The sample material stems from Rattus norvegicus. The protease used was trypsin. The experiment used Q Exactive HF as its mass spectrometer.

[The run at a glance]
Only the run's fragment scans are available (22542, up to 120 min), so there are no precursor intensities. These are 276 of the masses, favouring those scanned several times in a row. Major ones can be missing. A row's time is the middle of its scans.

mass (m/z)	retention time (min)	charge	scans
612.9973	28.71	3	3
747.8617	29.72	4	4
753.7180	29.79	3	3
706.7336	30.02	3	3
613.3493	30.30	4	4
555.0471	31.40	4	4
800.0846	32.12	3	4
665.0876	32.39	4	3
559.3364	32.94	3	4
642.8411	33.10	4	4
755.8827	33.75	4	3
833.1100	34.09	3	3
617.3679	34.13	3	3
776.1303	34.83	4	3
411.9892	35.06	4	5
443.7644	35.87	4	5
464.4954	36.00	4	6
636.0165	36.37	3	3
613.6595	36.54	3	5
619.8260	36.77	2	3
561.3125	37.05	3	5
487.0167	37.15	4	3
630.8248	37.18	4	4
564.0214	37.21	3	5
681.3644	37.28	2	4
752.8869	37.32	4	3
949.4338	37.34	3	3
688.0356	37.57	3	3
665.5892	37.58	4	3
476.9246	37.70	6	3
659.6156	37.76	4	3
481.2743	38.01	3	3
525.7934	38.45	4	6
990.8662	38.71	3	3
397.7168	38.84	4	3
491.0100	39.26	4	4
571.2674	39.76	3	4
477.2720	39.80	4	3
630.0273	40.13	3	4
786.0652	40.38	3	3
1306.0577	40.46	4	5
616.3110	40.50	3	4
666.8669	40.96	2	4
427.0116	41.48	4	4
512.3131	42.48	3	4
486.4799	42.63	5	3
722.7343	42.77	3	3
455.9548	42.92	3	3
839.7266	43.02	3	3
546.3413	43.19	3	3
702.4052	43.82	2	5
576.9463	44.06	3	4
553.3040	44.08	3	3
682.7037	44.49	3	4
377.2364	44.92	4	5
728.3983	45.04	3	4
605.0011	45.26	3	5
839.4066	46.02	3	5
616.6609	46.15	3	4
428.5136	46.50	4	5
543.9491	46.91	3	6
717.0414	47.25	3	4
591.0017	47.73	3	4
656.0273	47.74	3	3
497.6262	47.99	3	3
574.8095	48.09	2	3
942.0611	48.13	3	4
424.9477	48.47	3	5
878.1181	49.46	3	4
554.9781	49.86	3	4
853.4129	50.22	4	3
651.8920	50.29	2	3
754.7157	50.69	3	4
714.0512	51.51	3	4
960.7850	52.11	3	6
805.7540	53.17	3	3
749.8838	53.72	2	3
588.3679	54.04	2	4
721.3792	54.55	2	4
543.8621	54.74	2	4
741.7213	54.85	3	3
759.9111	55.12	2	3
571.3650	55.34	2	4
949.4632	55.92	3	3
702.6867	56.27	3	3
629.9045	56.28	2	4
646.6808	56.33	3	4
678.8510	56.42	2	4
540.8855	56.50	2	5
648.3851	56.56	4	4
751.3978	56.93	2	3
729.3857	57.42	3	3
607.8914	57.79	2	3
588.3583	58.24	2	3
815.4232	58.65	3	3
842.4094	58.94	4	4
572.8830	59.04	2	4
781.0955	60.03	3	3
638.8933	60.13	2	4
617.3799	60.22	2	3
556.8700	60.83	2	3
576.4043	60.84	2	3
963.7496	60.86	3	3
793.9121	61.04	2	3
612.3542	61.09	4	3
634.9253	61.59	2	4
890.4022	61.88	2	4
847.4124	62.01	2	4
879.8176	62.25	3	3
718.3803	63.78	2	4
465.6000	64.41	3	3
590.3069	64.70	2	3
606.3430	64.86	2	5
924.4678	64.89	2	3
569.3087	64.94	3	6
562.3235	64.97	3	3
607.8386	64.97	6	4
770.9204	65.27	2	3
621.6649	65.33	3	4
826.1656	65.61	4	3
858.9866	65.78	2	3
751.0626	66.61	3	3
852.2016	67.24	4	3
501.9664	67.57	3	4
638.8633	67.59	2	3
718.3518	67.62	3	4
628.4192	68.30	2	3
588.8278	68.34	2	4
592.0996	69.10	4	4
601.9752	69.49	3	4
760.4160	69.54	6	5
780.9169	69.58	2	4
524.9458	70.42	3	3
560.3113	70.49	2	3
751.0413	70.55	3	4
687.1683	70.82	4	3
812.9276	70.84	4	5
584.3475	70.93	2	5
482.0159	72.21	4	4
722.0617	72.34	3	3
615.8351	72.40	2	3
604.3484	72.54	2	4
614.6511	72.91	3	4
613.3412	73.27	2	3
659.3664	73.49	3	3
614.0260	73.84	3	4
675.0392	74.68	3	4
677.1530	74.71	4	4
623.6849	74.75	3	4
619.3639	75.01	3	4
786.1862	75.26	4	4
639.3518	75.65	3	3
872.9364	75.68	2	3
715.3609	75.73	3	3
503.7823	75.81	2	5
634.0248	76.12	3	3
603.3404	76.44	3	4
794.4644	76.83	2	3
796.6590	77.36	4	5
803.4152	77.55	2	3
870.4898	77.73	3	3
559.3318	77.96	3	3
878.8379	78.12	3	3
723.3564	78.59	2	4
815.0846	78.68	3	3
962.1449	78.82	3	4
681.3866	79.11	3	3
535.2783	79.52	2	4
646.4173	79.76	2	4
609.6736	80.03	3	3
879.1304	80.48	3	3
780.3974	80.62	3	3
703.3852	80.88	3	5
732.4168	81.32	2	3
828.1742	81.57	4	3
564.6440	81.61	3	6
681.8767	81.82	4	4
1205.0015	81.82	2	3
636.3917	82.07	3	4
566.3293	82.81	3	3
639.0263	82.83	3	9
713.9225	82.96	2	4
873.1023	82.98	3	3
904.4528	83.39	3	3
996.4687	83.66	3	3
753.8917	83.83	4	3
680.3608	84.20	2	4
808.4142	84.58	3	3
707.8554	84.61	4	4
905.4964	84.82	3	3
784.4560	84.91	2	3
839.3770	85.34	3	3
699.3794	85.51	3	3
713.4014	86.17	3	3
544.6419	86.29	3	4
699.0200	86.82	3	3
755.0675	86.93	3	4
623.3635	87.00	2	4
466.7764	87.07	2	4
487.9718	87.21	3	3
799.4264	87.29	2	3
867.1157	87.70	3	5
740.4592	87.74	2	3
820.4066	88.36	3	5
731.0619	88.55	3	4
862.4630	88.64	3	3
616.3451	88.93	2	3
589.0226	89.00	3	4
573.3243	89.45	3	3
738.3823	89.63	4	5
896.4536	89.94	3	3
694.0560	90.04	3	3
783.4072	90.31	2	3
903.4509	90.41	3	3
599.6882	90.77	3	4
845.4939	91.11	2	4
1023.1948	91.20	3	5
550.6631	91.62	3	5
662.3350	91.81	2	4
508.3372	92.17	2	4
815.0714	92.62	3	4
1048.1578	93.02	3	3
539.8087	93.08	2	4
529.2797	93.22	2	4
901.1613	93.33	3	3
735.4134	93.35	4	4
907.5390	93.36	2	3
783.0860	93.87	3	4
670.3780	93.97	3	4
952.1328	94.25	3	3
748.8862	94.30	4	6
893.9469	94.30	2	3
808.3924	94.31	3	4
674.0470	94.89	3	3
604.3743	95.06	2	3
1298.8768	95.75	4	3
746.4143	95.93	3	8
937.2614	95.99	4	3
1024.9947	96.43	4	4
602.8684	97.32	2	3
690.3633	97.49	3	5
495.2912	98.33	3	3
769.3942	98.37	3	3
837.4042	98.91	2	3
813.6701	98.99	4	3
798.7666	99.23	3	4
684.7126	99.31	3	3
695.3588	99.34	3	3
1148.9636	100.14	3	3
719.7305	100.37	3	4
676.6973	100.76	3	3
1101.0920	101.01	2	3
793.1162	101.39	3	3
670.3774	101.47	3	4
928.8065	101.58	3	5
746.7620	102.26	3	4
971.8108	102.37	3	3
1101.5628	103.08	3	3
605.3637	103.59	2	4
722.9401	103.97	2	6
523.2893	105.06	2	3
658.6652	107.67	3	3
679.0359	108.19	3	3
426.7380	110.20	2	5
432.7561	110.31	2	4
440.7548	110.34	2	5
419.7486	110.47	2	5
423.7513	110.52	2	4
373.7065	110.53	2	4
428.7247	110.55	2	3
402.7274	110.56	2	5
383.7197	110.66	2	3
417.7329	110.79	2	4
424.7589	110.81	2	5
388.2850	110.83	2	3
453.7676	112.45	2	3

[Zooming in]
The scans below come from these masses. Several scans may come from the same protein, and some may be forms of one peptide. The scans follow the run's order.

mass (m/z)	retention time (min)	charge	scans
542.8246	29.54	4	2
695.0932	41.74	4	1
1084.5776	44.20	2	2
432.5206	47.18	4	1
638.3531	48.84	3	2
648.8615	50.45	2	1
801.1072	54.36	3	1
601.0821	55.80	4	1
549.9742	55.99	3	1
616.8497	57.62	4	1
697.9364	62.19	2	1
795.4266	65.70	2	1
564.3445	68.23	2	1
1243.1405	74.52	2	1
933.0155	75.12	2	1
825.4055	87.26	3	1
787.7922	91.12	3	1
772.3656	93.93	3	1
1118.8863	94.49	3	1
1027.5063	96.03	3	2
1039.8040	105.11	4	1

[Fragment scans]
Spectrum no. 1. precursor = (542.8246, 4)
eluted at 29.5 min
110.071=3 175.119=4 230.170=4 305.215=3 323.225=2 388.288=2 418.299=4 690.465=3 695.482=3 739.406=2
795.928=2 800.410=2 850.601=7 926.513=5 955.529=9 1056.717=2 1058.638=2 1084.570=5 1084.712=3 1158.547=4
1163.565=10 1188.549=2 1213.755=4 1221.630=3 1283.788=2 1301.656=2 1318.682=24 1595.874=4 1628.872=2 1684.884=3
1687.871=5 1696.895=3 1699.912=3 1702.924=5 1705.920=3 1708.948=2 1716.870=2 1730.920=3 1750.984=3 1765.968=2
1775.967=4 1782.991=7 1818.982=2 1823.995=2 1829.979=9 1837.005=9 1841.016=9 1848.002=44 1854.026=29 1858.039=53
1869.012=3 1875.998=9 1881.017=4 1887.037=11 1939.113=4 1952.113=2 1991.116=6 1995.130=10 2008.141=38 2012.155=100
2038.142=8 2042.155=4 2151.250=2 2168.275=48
Proposed peptide: unidentified

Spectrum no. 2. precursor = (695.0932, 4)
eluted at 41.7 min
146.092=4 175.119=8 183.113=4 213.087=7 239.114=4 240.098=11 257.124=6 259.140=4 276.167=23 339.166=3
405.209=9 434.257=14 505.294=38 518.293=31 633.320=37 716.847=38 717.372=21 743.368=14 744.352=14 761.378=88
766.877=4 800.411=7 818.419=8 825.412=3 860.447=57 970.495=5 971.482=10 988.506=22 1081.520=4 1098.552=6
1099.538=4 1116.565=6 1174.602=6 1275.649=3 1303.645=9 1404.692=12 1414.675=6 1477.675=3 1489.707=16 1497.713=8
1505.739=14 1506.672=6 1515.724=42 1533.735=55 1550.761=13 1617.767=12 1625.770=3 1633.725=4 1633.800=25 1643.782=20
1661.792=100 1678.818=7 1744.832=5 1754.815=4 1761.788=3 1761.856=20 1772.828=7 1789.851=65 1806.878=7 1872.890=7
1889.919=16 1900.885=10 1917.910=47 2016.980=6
Proposed peptide: [TMTpro]-EAPDTAEREETQQQVQDLETR [very high, 99%]
Annotation: [(175.12, "y_1"), (213.09, "int(PD)"), (257.12, "int(QQ)"), (259.14, "y_2-17"), (276.17, "y_2"), (405.21, "y_3"), (434.26, "b_1"), (505.29, "b_2"), (518.29, "y_4"), (633.32, "y_5"), (716.85, "b_10^2"), (717.37, "b_4"), (743.37, "y_6-18"), (744.35, "y_6-17"), (761.38, "y_6"), (800.41, "b_5-18"), (818.42, "b_5"), (860.45, "y_7"), (970.50, "y_8-18"), (971.48, "y_8-17"), (988.51, "y_8"), (1098.55, "y_9-18"), (1099.54, "y_9-17"), (1116.57, "y_9"), (1174.60, "b_8"), (1275.65, "a_9"), (1303.65, "b_9"), (1414.68, "b_10-18"), (1505.74, "a_11"), (1515.72, "b_11-18"), (1533.74, "b_11"), (1633.80, "a_12"), (1643.78, "b_12-18"), (1661.79, "b_12"), (1761.86, "a_13"), (1772.83, "b_13-17"), (1789.85, "b_13"), (1889.92, "a_14"), (1900.89, "b_14-17"), (1917.91, "b_14"), (2016.98, "b_15")]

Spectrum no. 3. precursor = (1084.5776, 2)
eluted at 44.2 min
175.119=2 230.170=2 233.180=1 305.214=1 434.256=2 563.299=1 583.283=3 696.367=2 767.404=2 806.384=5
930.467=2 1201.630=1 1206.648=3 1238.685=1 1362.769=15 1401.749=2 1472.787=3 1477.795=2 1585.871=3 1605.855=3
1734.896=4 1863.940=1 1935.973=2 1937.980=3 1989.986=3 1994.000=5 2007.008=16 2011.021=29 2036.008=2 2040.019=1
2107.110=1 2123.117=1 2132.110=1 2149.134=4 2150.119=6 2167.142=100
Proposed peptide: [TMTpro]-EEQDK[TMTpro]YAIGSYTR [very high, 99%]
Annotation: [(175.12, "y_1"), (305.21, "intact tag"), (434.26, "b_1"), (563.30, "b_2"), (583.28, "y_5"), (696.37, "y_6"), (767.40, "y_7"), (806.38, "b_4"), (930.47, "y_8"), (1238.69, "b_5"), (1362.77, "y_9"), (1401.75, "b_6"), (1472.79, "b_7"), (1477.80, "y_10"), (1585.87, "b_8"), (1605.86, "y_11"), (1734.90, "y_12")]

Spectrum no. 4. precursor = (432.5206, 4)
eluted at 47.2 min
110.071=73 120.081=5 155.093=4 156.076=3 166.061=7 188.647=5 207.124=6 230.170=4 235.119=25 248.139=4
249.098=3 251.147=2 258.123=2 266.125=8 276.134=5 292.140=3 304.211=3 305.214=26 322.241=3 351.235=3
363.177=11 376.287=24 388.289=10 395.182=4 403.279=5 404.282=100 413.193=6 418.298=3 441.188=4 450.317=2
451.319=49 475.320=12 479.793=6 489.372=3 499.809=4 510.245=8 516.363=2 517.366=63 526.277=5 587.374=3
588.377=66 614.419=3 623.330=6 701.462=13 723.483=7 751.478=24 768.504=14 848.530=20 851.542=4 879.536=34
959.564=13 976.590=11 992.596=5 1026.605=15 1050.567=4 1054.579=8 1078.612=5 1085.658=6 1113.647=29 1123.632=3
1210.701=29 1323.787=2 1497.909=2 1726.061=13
Proposed peptide: [TMTpro]-VIPHQFIHK[TMTpro] [very high, 99%]
Annotation: [(110.07, "immonium H"), (120.08, "immonium F"), (207.12, "int(PH-28)"), (235.12, "int(PH)"), (248.14, "int(QF-28)"), (266.13, "int(HQ)"), (276.13, "int(QF)"), (305.21, "intact tag"), (351.24, "y_3^2"), (363.18, "int(PHQ)"), (376.29, "a_1"), (404.28, "b_1"), (413.19, "int(HQF)"), (451.32, "y_1"), (489.37, "a_2"), (510.25, "int(PHQF)"), (517.37, "b_2"), (526.28, "int(HQFI)"), (588.38, "y_2"), (614.42, "b_3"), (623.33, "int(PHQFI)"), (701.46, "y_3"), (723.48, "a_4"), (751.48, "b_4"), (848.53, "y_4"), (851.54, "a_5"), (879.54, "b_5"), (959.56, "y_5-17"), (976.59, "y_5"), (1026.61, "b_6"), (1113.65, "y_6"), (1210.70, "y_7"), (1323.79, "y_8")]

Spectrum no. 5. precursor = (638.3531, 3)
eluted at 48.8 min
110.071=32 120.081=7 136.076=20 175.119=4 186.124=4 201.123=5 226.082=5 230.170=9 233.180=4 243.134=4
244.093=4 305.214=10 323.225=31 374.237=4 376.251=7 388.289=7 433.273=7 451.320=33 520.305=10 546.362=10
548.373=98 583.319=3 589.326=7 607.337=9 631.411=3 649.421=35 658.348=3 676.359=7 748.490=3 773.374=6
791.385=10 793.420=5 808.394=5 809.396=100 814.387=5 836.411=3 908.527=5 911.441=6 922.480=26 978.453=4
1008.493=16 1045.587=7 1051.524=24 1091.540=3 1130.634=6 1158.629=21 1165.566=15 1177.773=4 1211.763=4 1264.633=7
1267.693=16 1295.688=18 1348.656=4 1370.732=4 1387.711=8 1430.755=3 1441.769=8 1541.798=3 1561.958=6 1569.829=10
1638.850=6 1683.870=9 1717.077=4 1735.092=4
Proposed peptide: [TMTpro]-AGSSSDLENVTPK[TMTpro] [very high, 99%]
Annotation: [(201.12, "int(VT)"), (226.08, "int(EN-18)"), (243.13, "int(LE)"), (244.09, "int(EN)"), (305.21, "intact tag"), (376.25, "b_1"), (433.27, "b_2"), (451.32, "y_1"), (520.31, "b_3"), (548.37, "y_2"), (589.33, "b_4-18"), (607.34, "b_4"), (631.41, "y_3-18"), (649.42, "y_3"), (676.36, "b_5-18"), (748.49, "y_4"), (791.39, "b_6-18"), (809.40, "b_6"), (922.48, "b_7"), (1051.52, "b_8"), (1165.57, "b_9"), (1264.63, "b_10"), (1348.66, "b_11-17")]

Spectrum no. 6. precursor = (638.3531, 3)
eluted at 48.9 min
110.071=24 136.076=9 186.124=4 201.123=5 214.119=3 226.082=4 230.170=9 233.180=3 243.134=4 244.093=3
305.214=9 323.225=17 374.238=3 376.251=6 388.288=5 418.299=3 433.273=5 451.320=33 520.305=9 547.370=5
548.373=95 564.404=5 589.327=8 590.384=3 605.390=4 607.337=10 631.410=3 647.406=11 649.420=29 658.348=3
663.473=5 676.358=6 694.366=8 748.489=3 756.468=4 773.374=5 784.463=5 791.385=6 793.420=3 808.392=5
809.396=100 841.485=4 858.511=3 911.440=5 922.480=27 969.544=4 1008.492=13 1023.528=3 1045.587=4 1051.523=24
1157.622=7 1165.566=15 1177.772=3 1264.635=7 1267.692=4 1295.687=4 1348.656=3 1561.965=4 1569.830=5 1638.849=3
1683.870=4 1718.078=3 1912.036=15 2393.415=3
Same precursor as scan 5 and at about the same time. Recurring here: scan 5's b_7, b_8, b_9, b_10, y_1, y_2, y_3 and y_4.
Proposed peptide: [TMTpro]-AGSSSDLENVTPK[TMTpro] [very high, 99%]
Annotation: [(186.12, "int(NV-28)"), (201.12, "int(VT)"), (214.12, "int(NV)"), (226.08, "int(EN-18)"), (243.13, "int(LE)"), (244.09, "int(EN)"), (305.21, "intact tag"), (376.25, "b_1"), (433.27, "b_2"), (451.32, "y_1"), (520.31, "b_3"), (548.37, "y_2"), (589.33, "b_4-18"), (607.34, "b_4"), (631.41, "y_3-18"), (649.42, "y_3"), (676.36, "b_5-18"), (694.37, "b_5"), (748.49, "y_4"), (791.39, "b_6-18"), (809.40, "b_6"), (922.48, "b_7"), (1023.53, "a_8"), (1051.52, "b_8"), (1165.57, "b_9"), (1264.64, "b_10"), (1348.66, "b_11-17")]

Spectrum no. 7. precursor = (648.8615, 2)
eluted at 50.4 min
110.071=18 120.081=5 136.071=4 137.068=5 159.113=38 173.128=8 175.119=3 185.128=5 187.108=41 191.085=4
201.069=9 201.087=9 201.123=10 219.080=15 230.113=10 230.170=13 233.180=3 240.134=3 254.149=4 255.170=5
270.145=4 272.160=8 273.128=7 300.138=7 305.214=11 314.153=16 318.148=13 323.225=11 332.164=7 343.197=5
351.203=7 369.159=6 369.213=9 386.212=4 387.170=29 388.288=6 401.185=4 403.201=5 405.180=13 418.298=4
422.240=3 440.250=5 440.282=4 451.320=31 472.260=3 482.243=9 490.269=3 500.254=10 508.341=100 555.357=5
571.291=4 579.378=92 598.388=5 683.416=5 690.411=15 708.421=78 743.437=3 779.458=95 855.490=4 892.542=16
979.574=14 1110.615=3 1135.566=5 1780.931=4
Proposed peptide: SVMSLAEAGK[TMTpro] [very high, 99%]
Annotation: [(159.11, "a_2"), (173.13, "int(SL-28)"), (185.13, "int(LA)"), (187.11, "b_2"), (191.09, "int(MS-28)"), (201.07, "int(MS-18)"), (201.09, "int(AE)"), (201.12, "int(SL)"), (219.08, "int(MS)"), (254.15, "int(SLA-18)"), (272.16, "int(SLA)"), (300.14, "b_3-18"), (305.21, "intact tag"), (314.15, "int(MSL-18)"), (318.15, "b_3"), (332.16, "int(MSL)"), (387.17, "b_4-18"), (403.20, "int(MSLA)"), (405.18, "b_4"), (451.32, "y_1"), (500.25, "b_5-18"), (508.34, "y_2"), (571.29, "b_6-18"), (579.38, "y_3"), (690.41, "y_4-18"), (708.42, "y_4"), (779.46, "y_5"), (892.54, "y_6"), (979.57, "y_7"), (1110.62, "y_8")]

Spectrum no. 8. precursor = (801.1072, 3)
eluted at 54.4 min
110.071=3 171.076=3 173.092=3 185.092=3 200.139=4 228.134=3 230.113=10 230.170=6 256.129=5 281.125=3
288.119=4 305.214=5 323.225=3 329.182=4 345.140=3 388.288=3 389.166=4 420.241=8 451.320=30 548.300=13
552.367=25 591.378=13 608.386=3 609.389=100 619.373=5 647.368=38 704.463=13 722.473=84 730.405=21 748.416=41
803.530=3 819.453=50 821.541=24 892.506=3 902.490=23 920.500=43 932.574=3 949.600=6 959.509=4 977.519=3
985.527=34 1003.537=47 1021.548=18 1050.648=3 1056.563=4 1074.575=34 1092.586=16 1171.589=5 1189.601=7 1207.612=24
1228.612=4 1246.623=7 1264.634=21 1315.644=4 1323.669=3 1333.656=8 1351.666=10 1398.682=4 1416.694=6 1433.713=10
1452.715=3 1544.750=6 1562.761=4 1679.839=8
Proposed peptide: [TMTpro]-N[Deamidated]QVTATTADGSTQVIGTK[TMTpro] [very high, 99%]
Annotation: [(173.09, "int(TA)"), (200.14, "int(QV-28)"), (228.13, "int(QV)"), (230.11, "int(TQ)"), (288.12, "int(TAD)"), (305.21, "intact tag"), (329.18, "int(QVT)"), (345.14, "int(TADG)"), (389.17, "int(TTAD)"), (420.24, "b_1"), (451.32, "y_1"), (548.30, "b_2"), (552.37, "y_2"), (591.38, "y_3-18"), (609.39, "y_3"), (619.37, "a_3"), (647.37, "b_3"), (704.46, "y_4-18"), (722.47, "y_4"), (730.41, "b_4-18"), (748.42, "b_4"), (803.53, "y_5-18"), (819.45, "b_5"), (821.54, "y_5"), (892.51, "a_6"), (902.49, "b_6-18"), (920.50, "b_6"), (932.57, "y_6-17"), (949.60, "y_6"), (1003.54, "b_7-18"), (1021.55, "b_7"), (1050.65, "y_7"), (1074.58, "b_8-18"), (1092.59, "b_8"), (1189.60, "b_9-18"), (1207.61, "b_9"), (1246.62, "b_10-18"), (1264.63, "b_10"), (1323.67, "a_11"), (1333.66, "b_11-18"), (1351.67, "b_11"), (1452.72, "b_12"), (1562.76, "b_13-18"), (1679.84, "b_14")]

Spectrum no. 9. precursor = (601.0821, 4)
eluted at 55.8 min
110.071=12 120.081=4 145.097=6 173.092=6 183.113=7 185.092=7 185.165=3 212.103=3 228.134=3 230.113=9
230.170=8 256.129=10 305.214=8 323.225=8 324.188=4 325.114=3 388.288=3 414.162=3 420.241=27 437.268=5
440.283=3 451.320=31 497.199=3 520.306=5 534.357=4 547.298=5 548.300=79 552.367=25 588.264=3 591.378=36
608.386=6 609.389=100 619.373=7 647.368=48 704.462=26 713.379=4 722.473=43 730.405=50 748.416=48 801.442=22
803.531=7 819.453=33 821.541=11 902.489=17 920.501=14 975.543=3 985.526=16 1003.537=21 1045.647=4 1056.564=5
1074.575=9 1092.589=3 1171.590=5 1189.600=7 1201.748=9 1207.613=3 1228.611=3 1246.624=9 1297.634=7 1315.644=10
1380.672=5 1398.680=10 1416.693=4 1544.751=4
The same neutral mass as scan 8, in a different charge state. Recurring here: scan 8's b_6, b_8, b_9, y_1, y_2, y_3, y_4 and y_5.
Proposed peptide: [TMTpro]-N[Deamidated]QVTATTADGSTQVIGTK[TMTpro] [very high, 99%]
Annotation: [(145.10, "int(TA-28)"), (173.09, "int(TA)"), (212.10, "int(TQ-18)"), (228.13, "int(QV)"), (230.11, "int(TQ)"), (305.21, "intact tag"), (420.24, "b_1"), (451.32, "y_1"), (520.31, "a_2"), (534.36, "y_2-18"), (548.30, "b_2"), (552.37, "y_2"), (591.38, "y_3-18"), (609.39, "y_3"), (619.37, "a_3"), (647.37, "b_3"), (704.46, "y_4-18"), (722.47, "y_4"), (730.41, "b_4-18"), (748.42, "b_4"), (801.44, "b_5-18"), (803.53, "y_5-18"), (819.45, "b_5"), (821.54, "y_5"), (902.49, "b_6-18"), (920.50, "b_6"), (1003.54, "b_7-18"), (1074.58, "b_8-18"), (1092.59, "b_8"), (1189.60, "b_9-18"), (1207.61, "b_9"), (1246.62, "b_10-18")]

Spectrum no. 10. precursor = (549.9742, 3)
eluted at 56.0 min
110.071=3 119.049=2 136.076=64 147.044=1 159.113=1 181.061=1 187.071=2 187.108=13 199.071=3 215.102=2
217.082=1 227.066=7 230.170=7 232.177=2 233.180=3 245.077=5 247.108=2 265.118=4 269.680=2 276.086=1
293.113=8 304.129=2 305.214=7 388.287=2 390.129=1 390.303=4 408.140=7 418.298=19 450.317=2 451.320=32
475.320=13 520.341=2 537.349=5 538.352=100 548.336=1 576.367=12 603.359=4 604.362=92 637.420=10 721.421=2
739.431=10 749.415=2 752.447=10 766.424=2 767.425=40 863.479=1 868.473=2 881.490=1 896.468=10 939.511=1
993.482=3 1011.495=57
Proposed peptide: [TMTpro]-LGEYEDVSK[TMTpro] [very high, 99%]
Annotation: [(136.08, "immonium Y"), (159.11, "int(VS-28)"), (187.07, "int(GE)"), (187.11, "int(VS)"), (215.10, "int(DV)"), (217.08, "int(ED-28)"), (227.07, "int(ED-18)"), (245.08, "int(ED)"), (265.12, "int(EY-28)"), (269.68, "y_2^2"), (293.11, "int(EY)"), (305.21, "intact tag"), (390.13, "int(YED-18)"), (390.30, "a_1"), (408.14, "int(YED)"), (418.30, "b_1"), (451.32, "y_1"), (475.32, "b_2"), (520.34, "y_2-18"), (538.35, "y_2"), (576.37, "a_3"), (604.36, "b_3"), (637.42, "y_3"), (739.43, "a_4"), (749.42, "b_4-18"), (752.45, "y_4"), (767.43, "b_4"), (863.48, "y_5-18"), (868.47, "a_5"), (881.49, "y_5"), (896.47, "b_5"), (993.48, "b_6-18"), (1011.50, "b_6")]

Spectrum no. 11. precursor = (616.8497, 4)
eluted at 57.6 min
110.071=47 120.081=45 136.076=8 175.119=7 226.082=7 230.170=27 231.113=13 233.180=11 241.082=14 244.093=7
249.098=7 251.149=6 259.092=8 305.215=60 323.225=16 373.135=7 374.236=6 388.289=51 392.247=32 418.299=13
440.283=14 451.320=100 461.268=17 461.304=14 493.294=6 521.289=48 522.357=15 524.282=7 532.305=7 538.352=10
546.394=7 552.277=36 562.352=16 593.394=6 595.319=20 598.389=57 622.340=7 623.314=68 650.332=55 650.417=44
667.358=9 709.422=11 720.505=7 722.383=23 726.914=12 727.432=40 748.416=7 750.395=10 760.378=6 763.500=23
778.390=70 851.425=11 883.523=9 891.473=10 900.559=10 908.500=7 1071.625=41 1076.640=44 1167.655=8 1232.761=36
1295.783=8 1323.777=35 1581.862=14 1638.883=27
Proposed peptide: [TMTpro]-SEEQLK[TMTpro]EEGVEFK[TMTpro] [very high, 99%]
Annotation: [(120.08, "immonium F"), (241.08, "int(EE-18)"), (259.09, "int(EE)"), (305.22, "intact tag"), (392.25, "b_1"), (451.32, "y_1"), (493.29, "a_2"), (521.29, "b_2"), (546.39, "int(LK[TMTpro])"), (562.35, "int(K[TMTpro]E)"), (598.39, "y_2"), (622.34, "a_3"), (650.33, "b_3"), (709.42, "y_3-18"), (726.91, "b_7^2"), (727.43, "y_3"), (748.42, "int(K[TMTpro]EEG)"), (750.40, "a_4"), (760.38, "b_4-18"), (778.39, "b_4"), (883.52, "y_5"), (891.47, "b_5"), (1295.78, "a_6"), (1323.78, "b_6"), (1581.86, "b_8"), (1638.88, "b_9")]

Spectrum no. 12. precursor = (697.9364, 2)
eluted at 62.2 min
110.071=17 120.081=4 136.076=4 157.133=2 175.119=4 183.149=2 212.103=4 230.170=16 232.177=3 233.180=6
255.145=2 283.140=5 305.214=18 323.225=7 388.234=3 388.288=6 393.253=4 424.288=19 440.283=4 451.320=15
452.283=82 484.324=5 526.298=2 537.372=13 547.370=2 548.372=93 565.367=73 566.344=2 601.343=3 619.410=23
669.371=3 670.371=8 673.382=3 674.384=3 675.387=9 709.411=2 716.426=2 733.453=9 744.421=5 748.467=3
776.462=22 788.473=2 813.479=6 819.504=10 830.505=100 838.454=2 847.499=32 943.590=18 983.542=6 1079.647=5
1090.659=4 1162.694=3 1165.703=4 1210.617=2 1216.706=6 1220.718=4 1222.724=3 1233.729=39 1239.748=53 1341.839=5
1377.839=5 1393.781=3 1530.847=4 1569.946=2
Proposed peptide: [TMTpro]-FLPNAPK[TMTpro] [very high, 99%]
Annotation: [(120.08, "immonium F"), (212.10, "int(PN)"), (283.14, "int(PNA)"), (305.21, "intact tag"), (424.29, "a_1"), (451.32, "y_1"), (452.28, "b_1"), (537.37, "a_2"), (548.37, "y_2"), (565.37, "b_2"), (619.41, "y_3"), (716.43, "y_4-17"), (733.45, "y_4"), (748.47, "a_4"), (776.46, "b_4"), (813.48, "y_5-17"), (819.50, "a_5"), (830.51, "y_5"), (847.50, "b_5"), (943.59, "y_6")]

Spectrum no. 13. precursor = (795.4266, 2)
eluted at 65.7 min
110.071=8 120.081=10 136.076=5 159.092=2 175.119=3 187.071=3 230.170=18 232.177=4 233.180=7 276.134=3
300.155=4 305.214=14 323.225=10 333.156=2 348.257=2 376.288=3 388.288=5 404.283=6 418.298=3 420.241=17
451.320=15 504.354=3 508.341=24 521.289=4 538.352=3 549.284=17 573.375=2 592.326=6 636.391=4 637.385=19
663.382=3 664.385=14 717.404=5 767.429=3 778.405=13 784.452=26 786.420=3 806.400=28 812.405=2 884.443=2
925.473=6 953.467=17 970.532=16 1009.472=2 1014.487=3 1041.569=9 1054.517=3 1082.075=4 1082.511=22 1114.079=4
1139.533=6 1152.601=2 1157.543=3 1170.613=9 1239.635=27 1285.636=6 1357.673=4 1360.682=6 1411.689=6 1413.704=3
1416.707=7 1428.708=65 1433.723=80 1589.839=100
Proposed peptide: [TMTpro]-DEAWFEGK[TMTpro] [very high, 99%]
Annotation: [(120.08, "immonium F"), (159.09, "immonium W"), (305.21, "intact tag"), (420.24, "b_1"), (451.32, "y_1"), (508.34, "y_2"), (521.29, "y_6^2"), (549.28, "b_2"), (592.33, "a_3"), (637.39, "y_3"), (767.43, "y_4-17"), (778.41, "a_4"), (784.45, "y_4"), (786.42, "parent-18^2"), (806.40, "b_4"), (925.47, "a_5"), (953.47, "b_5"), (970.53, "y_5"), (1041.57, "y_6"), (1054.52, "a_6"), (1082.51, "b_6"), (1139.53, "b_7"), (1152.60, "y_7-18"), (1170.61, "y_7"), (1589.84, "parent")]

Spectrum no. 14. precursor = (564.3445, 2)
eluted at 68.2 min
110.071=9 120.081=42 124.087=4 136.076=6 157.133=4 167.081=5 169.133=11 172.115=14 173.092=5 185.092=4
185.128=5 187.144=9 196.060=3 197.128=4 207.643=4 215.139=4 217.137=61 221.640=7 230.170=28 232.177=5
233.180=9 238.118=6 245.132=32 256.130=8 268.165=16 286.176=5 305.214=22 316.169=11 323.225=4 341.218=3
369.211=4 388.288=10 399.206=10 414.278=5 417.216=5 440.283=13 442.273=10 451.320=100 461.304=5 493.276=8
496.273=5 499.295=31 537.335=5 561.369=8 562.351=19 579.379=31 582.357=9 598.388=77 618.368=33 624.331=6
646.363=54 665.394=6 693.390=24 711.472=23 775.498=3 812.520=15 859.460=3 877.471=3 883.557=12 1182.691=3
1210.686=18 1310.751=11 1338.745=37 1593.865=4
Proposed peptide: MLATLFK[TMTpro] [very high, 98%]
Annotation: [(120.08, "immonium F"), (157.13, "int(LA-28)"), (173.09, "int(AT)"), (185.13, "int(LA)"), (187.14, "int(TL-28)"), (197.13, "int(TL-18)"), (215.14, "int(TL)"), (217.14, "a_2"), (245.13, "b_2"), (268.17, "int(LAT-18)"), (286.18, "int(LAT)"), (305.21, "intact tag"), (316.17, "b_3"), (399.21, "b_4-18"), (417.22, "b_4"), (451.32, "y_1"), (598.39, "y_2"), (711.47, "y_3"), (812.52, "y_4"), (883.56, "y_5")]

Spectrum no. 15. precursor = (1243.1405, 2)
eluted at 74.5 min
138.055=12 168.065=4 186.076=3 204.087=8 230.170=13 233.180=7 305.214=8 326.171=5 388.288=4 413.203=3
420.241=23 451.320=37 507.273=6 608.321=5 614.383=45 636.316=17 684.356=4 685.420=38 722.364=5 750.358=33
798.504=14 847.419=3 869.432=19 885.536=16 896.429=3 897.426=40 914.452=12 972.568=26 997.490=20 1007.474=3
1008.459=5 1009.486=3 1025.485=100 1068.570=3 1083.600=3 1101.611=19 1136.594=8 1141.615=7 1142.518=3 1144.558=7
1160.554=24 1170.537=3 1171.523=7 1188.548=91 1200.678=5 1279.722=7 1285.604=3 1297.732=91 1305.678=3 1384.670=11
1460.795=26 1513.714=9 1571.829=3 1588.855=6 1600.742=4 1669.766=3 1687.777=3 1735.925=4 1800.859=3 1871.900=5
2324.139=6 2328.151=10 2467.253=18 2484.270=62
Proposed peptide: [TMTpro]-DSENFQYPVESSLAYK[TMTpro] [very high, 99%]
Annotation: [(305.21, "intact tag"), (326.17, "int(PVE)"), (413.20, "int(PVES)"), (420.24, "b_1"), (451.32, "y_1"), (507.27, "b_2"), (608.32, "a_3"), (614.38, "y_2"), (636.32, "b_3"), (685.42, "y_3"), (722.36, "a_4"), (750.36, "b_4"), (798.50, "y_4"), (869.43, "a_5"), (885.54, "y_5"), (897.43, "b_5"), (972.57, "y_6"), (997.49, "a_6"), (1007.47, "b_6-18"), (1008.46, "b_6-17"), (1025.49, "b_6"), (1083.60, "y_7-18"), (1101.61, "y_7"), (1160.55, "a_7"), (1170.54, "b_7-18"), (1171.52, "b_7-17"), (1188.55, "b_7"), (1200.68, "y_8"), (1279.72, "y_9-18"), (1285.60, "b_8"), (1297.73, "y_9"), (1384.67, "b_9"), (1460.80, "y_10"), (1513.71, "b_10"), (1571.83, "y_11-17"), (1588.86, "y_11"), (1600.74, "b_11"), (1669.77, "b_12-18"), (1687.78, "b_12"), (1735.93, "y_12"), (1800.86, "b_13"), (1871.90, "b_14")]

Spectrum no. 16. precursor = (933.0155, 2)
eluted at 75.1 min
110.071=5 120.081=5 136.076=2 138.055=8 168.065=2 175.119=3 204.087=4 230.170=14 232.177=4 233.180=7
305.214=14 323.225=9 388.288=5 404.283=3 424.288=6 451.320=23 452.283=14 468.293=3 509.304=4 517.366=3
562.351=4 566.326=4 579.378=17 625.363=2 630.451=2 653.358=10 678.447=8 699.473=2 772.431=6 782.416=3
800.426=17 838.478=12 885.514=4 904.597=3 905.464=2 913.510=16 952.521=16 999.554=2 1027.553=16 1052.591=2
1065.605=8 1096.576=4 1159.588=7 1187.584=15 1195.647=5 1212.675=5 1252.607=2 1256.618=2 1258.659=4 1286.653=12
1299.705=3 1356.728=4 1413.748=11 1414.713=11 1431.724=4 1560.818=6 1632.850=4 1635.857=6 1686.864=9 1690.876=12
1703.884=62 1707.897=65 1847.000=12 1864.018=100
Proposed peptide: [TMTpro]-FGGSFLNC[Carbamidomethyl]VQK[TMTpro] [very high, 99%]
Annotation: [(120.08, "immonium F"), (305.21, "intact tag"), (424.29, "a_1"), (451.32, "y_1"), (452.28, "b_1"), (509.30, "b_2"), (562.35, "y_2-17"), (566.33, "b_3"), (579.38, "y_2"), (625.36, "a_4"), (653.36, "b_4"), (678.45, "y_3"), (772.43, "a_5"), (782.42, "b_5-18"), (800.43, "b_5"), (838.48, "y_4"), (885.51, "a_6"), (913.51, "b_6"), (952.52, "y_5"), (999.55, "a_7"), (1027.55, "b_7"), (1065.61, "y_6"), (1159.59, "a_8"), (1187.58, "b_8"), (1195.65, "y_7-17"), (1212.68, "y_7"), (1258.66, "a_9"), (1286.65, "b_9"), (1299.71, "y_8"), (1356.73, "y_9"), (1413.75, "y_10"), (1414.71, "b_10")]

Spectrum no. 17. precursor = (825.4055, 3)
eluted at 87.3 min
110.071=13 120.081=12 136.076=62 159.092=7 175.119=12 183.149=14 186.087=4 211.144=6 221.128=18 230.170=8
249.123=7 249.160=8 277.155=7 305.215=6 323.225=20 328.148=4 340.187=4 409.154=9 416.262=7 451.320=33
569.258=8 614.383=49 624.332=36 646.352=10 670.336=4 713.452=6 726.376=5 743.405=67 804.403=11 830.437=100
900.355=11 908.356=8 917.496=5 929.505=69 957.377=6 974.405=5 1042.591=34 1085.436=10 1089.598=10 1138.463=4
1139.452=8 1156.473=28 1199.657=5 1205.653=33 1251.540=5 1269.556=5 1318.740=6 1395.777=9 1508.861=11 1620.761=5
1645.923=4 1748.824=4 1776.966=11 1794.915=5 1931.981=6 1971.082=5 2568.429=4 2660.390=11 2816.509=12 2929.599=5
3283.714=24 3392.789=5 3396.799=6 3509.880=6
Proposed peptide: unassigned

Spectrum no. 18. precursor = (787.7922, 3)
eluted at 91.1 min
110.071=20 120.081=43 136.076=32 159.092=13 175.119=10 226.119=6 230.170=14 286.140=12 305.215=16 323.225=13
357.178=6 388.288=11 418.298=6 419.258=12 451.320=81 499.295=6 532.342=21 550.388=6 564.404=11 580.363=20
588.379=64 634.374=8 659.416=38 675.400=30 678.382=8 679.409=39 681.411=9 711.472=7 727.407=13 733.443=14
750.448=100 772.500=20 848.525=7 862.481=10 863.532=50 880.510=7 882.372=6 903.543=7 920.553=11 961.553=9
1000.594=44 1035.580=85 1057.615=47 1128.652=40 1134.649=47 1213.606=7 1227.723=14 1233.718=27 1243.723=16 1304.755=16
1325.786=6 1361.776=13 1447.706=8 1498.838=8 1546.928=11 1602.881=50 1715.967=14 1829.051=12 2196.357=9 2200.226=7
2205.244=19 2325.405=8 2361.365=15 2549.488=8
Proposed peptide: [TMTpro]-NIFAIGDVVAGPMLAHK[TMTpro] [very high, 99%]
Annotation: [(110.07, "immonium H"), (120.08, "immonium F"), (226.12, "int(AGP)"), (286.14, "int(IGD)"), (305.22, "intact tag"), (357.18, "int(AIGD)"), (419.26, "b_1"), (451.32, "y_1"), (532.34, "b_2"), (588.38, "y_2"), (659.42, "y_3"), (679.41, "b_3"), (750.45, "b_4"), (772.50, "y_4"), (863.53, "b_5"), (903.54, "y_5"), (920.55, "b_6"), (1000.59, "y_6"), (1035.58, "b_7"), (1057.62, "y_7"), (1128.65, "y_8"), (1134.65, "b_8"), (1227.72, "y_9"), (1233.72, "b_9"), (1304.76, "b_10"), (1361.78, "b_11"), (1498.84, "y_12"), (2361.37, "parent")]

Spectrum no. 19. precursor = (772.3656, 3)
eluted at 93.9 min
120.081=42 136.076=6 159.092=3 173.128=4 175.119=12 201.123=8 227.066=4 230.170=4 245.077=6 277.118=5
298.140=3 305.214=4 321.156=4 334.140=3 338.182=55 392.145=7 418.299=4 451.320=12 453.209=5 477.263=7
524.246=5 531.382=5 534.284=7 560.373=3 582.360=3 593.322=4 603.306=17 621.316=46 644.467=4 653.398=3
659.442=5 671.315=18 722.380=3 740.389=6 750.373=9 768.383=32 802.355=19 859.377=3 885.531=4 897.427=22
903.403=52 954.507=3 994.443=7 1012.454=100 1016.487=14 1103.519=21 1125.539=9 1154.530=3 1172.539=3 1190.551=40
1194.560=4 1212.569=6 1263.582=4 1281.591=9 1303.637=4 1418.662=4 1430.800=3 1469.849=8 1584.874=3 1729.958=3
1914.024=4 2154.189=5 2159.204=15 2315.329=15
Proposed peptide: [TMTpro]-GDGSFEDISSITMFADYR [very high, 99%]
Annotation: [(120.08, "immonium F"), (136.08, "immonium Y"), (173.13, "int(IS-28)"), (175.12, "y_1"), (201.12, "int(IS)"), (227.07, "int(ED-18)"), (245.08, "int(ED)"), (277.12, "int(FE)"), (305.21, "intact tag"), (321.16, "y_2-17"), (334.14, "int(FAD)"), (338.18, "y_2"), (392.15, "int(FED)"), (453.21, "y_3"), (477.26, "b_2"), (524.25, "y_4"), (534.28, "b_3"), (593.32, "a_4"), (603.31, "b_4-18"), (621.32, "b_4"), (671.32, "y_5"), (740.39, "a_5"), (750.37, "b_5-18"), (768.38, "b_5"), (802.36, "y_6"), (897.43, "b_6"), (903.40, "y_7"), (994.44, "b_7-18"), (1012.45, "b_7"), (1016.49, "y_8"), (1103.52, "y_9"), (1125.54, "b_8"), (1172.54, "y_10-18"), (1190.55, "y_10"), (1194.56, "b_9-18"), (1212.57, "b_9"), (1281.59, "b_10-18"), (1303.64, "y_11"), (1418.66, "y_12")]

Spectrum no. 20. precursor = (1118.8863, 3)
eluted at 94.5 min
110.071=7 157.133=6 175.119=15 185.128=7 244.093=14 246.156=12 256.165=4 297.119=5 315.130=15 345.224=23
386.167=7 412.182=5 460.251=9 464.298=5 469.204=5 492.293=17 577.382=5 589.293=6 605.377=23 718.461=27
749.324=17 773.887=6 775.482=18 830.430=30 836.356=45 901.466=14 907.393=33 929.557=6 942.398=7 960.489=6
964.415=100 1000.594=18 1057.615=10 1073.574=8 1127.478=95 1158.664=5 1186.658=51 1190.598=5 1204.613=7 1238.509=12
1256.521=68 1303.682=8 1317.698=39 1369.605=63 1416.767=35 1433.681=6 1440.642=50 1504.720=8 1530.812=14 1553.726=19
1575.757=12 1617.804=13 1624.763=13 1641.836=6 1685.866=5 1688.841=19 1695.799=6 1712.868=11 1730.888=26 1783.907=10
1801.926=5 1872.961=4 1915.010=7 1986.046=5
Proposed peptide: ILGAHILGPGAGEMVNEAALALEYGASC[Carbamidomethyl]EDVAR [very high, 99%]
Annotation: [(110.07, "immonium H"), (157.13, "int(AL-28)"), (175.12, "y_1"), (185.13, "int(AL)"), (244.09, "int(NE)"), (246.16, "y_2"), (256.17, "int(AAL)"), (297.12, "int(NEA-18)"), (315.13, "int(NEA)"), (345.22, "y_3"), (386.17, "int(NEAA)"), (412.18, "int(PGAGE)"), (460.25, "y_4"), (464.30, "a_5"), (492.29, "b_5"), (577.38, "a_6"), (589.29, "y_5"), (605.38, "b_6"), (718.46, "b_7"), (749.32, "y_6"), (775.48, "b_8"), (830.43, "b_17^2"), (836.36, "y_7"), (901.47, "b_19^2"), (907.39, "y_8"), (929.56, "b_10"), (964.42, "y_9"), (1000.59, "b_11"), (1057.62, "b_12"), (1127.48, "y_10"), (1158.66, "a_13"), (1186.66, "b_13"), (1238.51, "y_11-18"), (1256.52, "y_11"), (1317.70, "b_14"), (1369.61, "y_12"), (1416.77, "b_15"), (1440.64, "y_13"), (1530.81, "b_16"), (1553.73, "y_14"), (1624.76, "y_15"), (1641.84, "b_17-18"), (1695.80, "y_16"), (1712.87, "b_18-18"), (1730.89, "b_18"), (1783.91, "b_19-18"), (1801.93, "b_19"), (1915.01, "b_20"), (1986.05, "b_21")]

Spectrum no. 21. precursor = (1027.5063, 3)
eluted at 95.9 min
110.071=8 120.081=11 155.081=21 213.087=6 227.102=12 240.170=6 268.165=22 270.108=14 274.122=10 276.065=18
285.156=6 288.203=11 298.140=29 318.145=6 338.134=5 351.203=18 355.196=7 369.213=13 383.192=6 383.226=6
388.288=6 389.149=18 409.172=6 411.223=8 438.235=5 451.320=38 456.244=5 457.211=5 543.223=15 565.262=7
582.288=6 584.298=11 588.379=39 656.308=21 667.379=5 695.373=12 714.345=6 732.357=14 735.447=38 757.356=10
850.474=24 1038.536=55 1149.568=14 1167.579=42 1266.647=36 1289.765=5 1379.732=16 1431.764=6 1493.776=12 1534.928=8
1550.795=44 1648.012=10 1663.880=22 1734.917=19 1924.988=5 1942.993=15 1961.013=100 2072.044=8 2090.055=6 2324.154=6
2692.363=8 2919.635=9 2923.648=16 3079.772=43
Proposed peptide: IC[Carbamidomethyl]DPGLTSFEPEALGNLVEGMDFHK[TMTpro] [very high, 99%]
Annotation: [(110.07, "immonium H"), (120.08, "immonium F"), (155.08, "int(PG)"), (213.09, "int(DP)"), (227.10, "int(EP)"), (268.17, "int(PGL)"), (270.11, "int(DPG)"), (274.12, "b_2"), (276.07, "int(C[Carbamidomethyl]D)"), (285.16, "int(LGN)"), (298.14, "int(PEA)"), (369.21, "int(PGLT)"), (383.19, "int(DPGL)"), (389.15, "b_3"), (411.22, "int(PEAL)"), (451.32, "y_1"), (456.24, "int(NLVE)"), (543.22, "b_5"), (582.29, "int(PEALGN)"), (584.30, "y_7^2"), (588.38, "y_2"), (656.31, "b_6"), (735.45, "y_3"), (757.36, "b_7"), (850.47, "y_4"), (1038.54, "y_6"), (1149.57, "y_7-18"), (1167.58, "y_7"), (1266.65, "y_8"), (1379.73, "y_9"), (1493.78, "y_10"), (1550.80, "y_11"), (1663.88, "y_12"), (1734.92, "y_13"), (1942.99, "y_15-18"), (1961.01, "y_15"), (2072.04, "y_16-18"), (2090.06, "y_16"), (2324.15, "y_18"), (2692.36, "y_22")]

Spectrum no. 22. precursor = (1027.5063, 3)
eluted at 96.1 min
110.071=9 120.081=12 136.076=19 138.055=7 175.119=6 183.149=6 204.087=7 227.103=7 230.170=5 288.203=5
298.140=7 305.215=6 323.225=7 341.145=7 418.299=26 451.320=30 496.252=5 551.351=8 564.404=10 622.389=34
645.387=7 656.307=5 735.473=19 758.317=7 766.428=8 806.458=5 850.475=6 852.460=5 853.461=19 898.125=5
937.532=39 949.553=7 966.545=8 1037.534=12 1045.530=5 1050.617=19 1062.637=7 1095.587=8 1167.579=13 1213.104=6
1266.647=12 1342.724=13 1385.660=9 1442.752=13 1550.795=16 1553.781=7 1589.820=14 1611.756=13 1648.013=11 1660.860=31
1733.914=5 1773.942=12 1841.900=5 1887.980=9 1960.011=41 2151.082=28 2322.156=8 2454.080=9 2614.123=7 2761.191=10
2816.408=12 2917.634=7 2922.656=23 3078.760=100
Same precursor as scan 21 and at about the same time. Shared peaks include that scan's b_6, y_1, y_4, y_7, y_8 and y_11.
Proposed peptide: IC[Carbamidomethyl]DPGLTSFEPEALGNLVEGMDFHK[TMTpro] [high, 90%]
Annotation: [(110.07, "immonium H"), (120.08, "immonium F"), (305.22, "intact tag"), (451.32, "y_1"), (656.31, "b_6"), (850.48, "y_4"), (898.13, "y_22^3"), (1045.53, "y_16^2"), (1167.58, "y_7"), (1213.10, "y_19^2"), (1266.65, "y_8"), (1550.80, "y_11")]

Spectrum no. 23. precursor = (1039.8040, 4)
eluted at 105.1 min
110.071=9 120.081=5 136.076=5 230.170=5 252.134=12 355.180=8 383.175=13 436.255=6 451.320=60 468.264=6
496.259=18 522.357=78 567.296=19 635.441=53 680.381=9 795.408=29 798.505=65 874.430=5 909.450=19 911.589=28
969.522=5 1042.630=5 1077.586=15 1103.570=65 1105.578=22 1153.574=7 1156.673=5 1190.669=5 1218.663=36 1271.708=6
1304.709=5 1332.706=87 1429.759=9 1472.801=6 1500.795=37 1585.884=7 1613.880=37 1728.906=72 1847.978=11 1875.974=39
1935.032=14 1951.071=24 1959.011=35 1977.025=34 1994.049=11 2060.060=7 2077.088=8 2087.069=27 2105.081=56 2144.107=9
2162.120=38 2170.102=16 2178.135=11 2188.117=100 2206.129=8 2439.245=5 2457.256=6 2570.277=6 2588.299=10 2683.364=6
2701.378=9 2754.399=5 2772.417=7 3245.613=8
Proposed peptide: [TMTpro]-MLGFTNHINPALDFTQTPPGMLALDNMLYLAK[TMTpro] [very high, 99%]
Annotation: [(110.07, "immonium H"), (120.08, "immonium F"), (136.08, "immonium Y"), (252.13, "int(PPG)"), (383.18, "int(PPGM)"), (436.26, "b_1"), (451.32, "y_1"), (496.26, "int(PPGML)"), (522.36, "y_2"), (567.30, "int(PPGMLA)"), (635.44, "y_3"), (798.51, "y_4"), (911.59, "y_5"), (1042.63, "y_6"), (1077.59, "a_7"), (1103.57, "b_17^2"), (1105.58, "b_7"), (1156.67, "y_7"), (1190.67, "a_8"), (1218.66, "b_8"), (1271.71, "y_8"), (1304.71, "a_9"), (1332.71, "b_9"), (1429.76, "b_10"), (1472.80, "a_11"), (1500.80, "b_11"), (1585.88, "a_12"), (1613.88, "b_12"), (1728.91, "b_13"), (1847.98, "a_14"), (1875.97, "b_14"), (1951.07, "y_15"), (1959.01, "b_15-18"), (1977.03, "b_15"), (2077.09, "a_16"), (2087.07, "b_16-18"), (2105.08, "b_16"), (2178.14, "a_17"), (2188.12, "b_17-18"), (2206.13, "b_17"), (2439.25, "b_20-18"), (2457.26, "b_20"), (2570.28, "b_21-18"), (2588.30, "b_21"), (2683.36, "b_22-18"), (2701.38, "b_22"), (2754.40, "b_23-18"), (2772.42, "b_23"), (3245.61, "b_27")]

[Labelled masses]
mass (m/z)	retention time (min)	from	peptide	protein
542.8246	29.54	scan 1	not assigned	-
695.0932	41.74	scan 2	[TMTpro]-EAPDTAEREETQQQVQDLETR	Homer3
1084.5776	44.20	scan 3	[TMTpro]-EEQDK[TMTpro]YAIGSYTR	Acat1
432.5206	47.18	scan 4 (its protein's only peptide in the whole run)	[TMTpro]-VIPHQFIHK[TMTpro]	Gpd1l (rests on one peptide)
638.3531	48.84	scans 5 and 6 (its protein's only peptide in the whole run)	[TMTpro]-AGSSSDLENVTPK[TMTpro]	Syt4 (rests on one peptide)
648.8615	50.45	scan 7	SVMSLAEAGK[TMTpro]	Calb2
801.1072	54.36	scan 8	[TMTpro]-N[Deamidated]QVTATTADGSTQVIGTK[TMTpro]	Dld
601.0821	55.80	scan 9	[TMTpro]-N[Deamidated]QVTATTADGSTQVIGTK[TMTpro]	Dld
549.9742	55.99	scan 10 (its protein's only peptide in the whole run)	[TMTpro]-LGEYEDVSK[TMTpro]	Tbcb (rests on one peptide)
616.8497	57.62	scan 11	[TMTpro]-SEEQLK[TMTpro]EEGVEFK[TMTpro]	Dld
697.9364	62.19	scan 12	[TMTpro]-FLPNAPK[TMTpro]	Ddx1
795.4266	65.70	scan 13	[TMTpro]-DEAWFEGK[TMTpro]	Qng1
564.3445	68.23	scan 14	MLATLFK[TMTpro]	Cops4
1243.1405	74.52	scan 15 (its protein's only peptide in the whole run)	[TMTpro]-DSENFQYPVESSLAYK[TMTpro]	Nqo1 (rests on one peptide)
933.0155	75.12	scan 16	[TMTpro]-FGGSFLNC[Carbamidomethyl]VQK[TMTpro]	Qng1
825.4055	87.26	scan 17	not assigned	-
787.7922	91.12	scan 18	[TMTpro]-NIFAIGDVVAGPMLAHK[TMTpro]	Dld
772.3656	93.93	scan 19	[TMTpro]-GDGSFEDISSITMFADYR	Qng1
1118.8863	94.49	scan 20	ILGAHILGPGAGEMVNEAALALEYGASC[Carbamidomethyl]EDVAR	Dld
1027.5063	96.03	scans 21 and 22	IC[Carbamidomethyl]DPGLTSFEPEALGNLVEGMDFHK[TMTpro]	Camk2g
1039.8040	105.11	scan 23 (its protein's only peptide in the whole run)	[TMTpro]-MLGFTNHINPALDFTQTPPGMLALDNMLYLAK[TMTpro]	Elmo2 (rests on one peptide)

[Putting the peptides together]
- Scans 8, 9, 11, 18 and 20: 4 peptides of Dihydrolipoyl dehydrogenase, mitochondrial (Dld, Q6P6R2). These scans cover residues 160-177, 349-365, 405-417 and 450-482 of its 509 residues.
- Scans 13, 16 and 19: 3 peptides of Queuosine 5'-phosphate N-glycosylase/hydrolase (Qng1, A6KAK3). These scans cover residues 163-173, 194-201 and 224-241 of its 341 residues.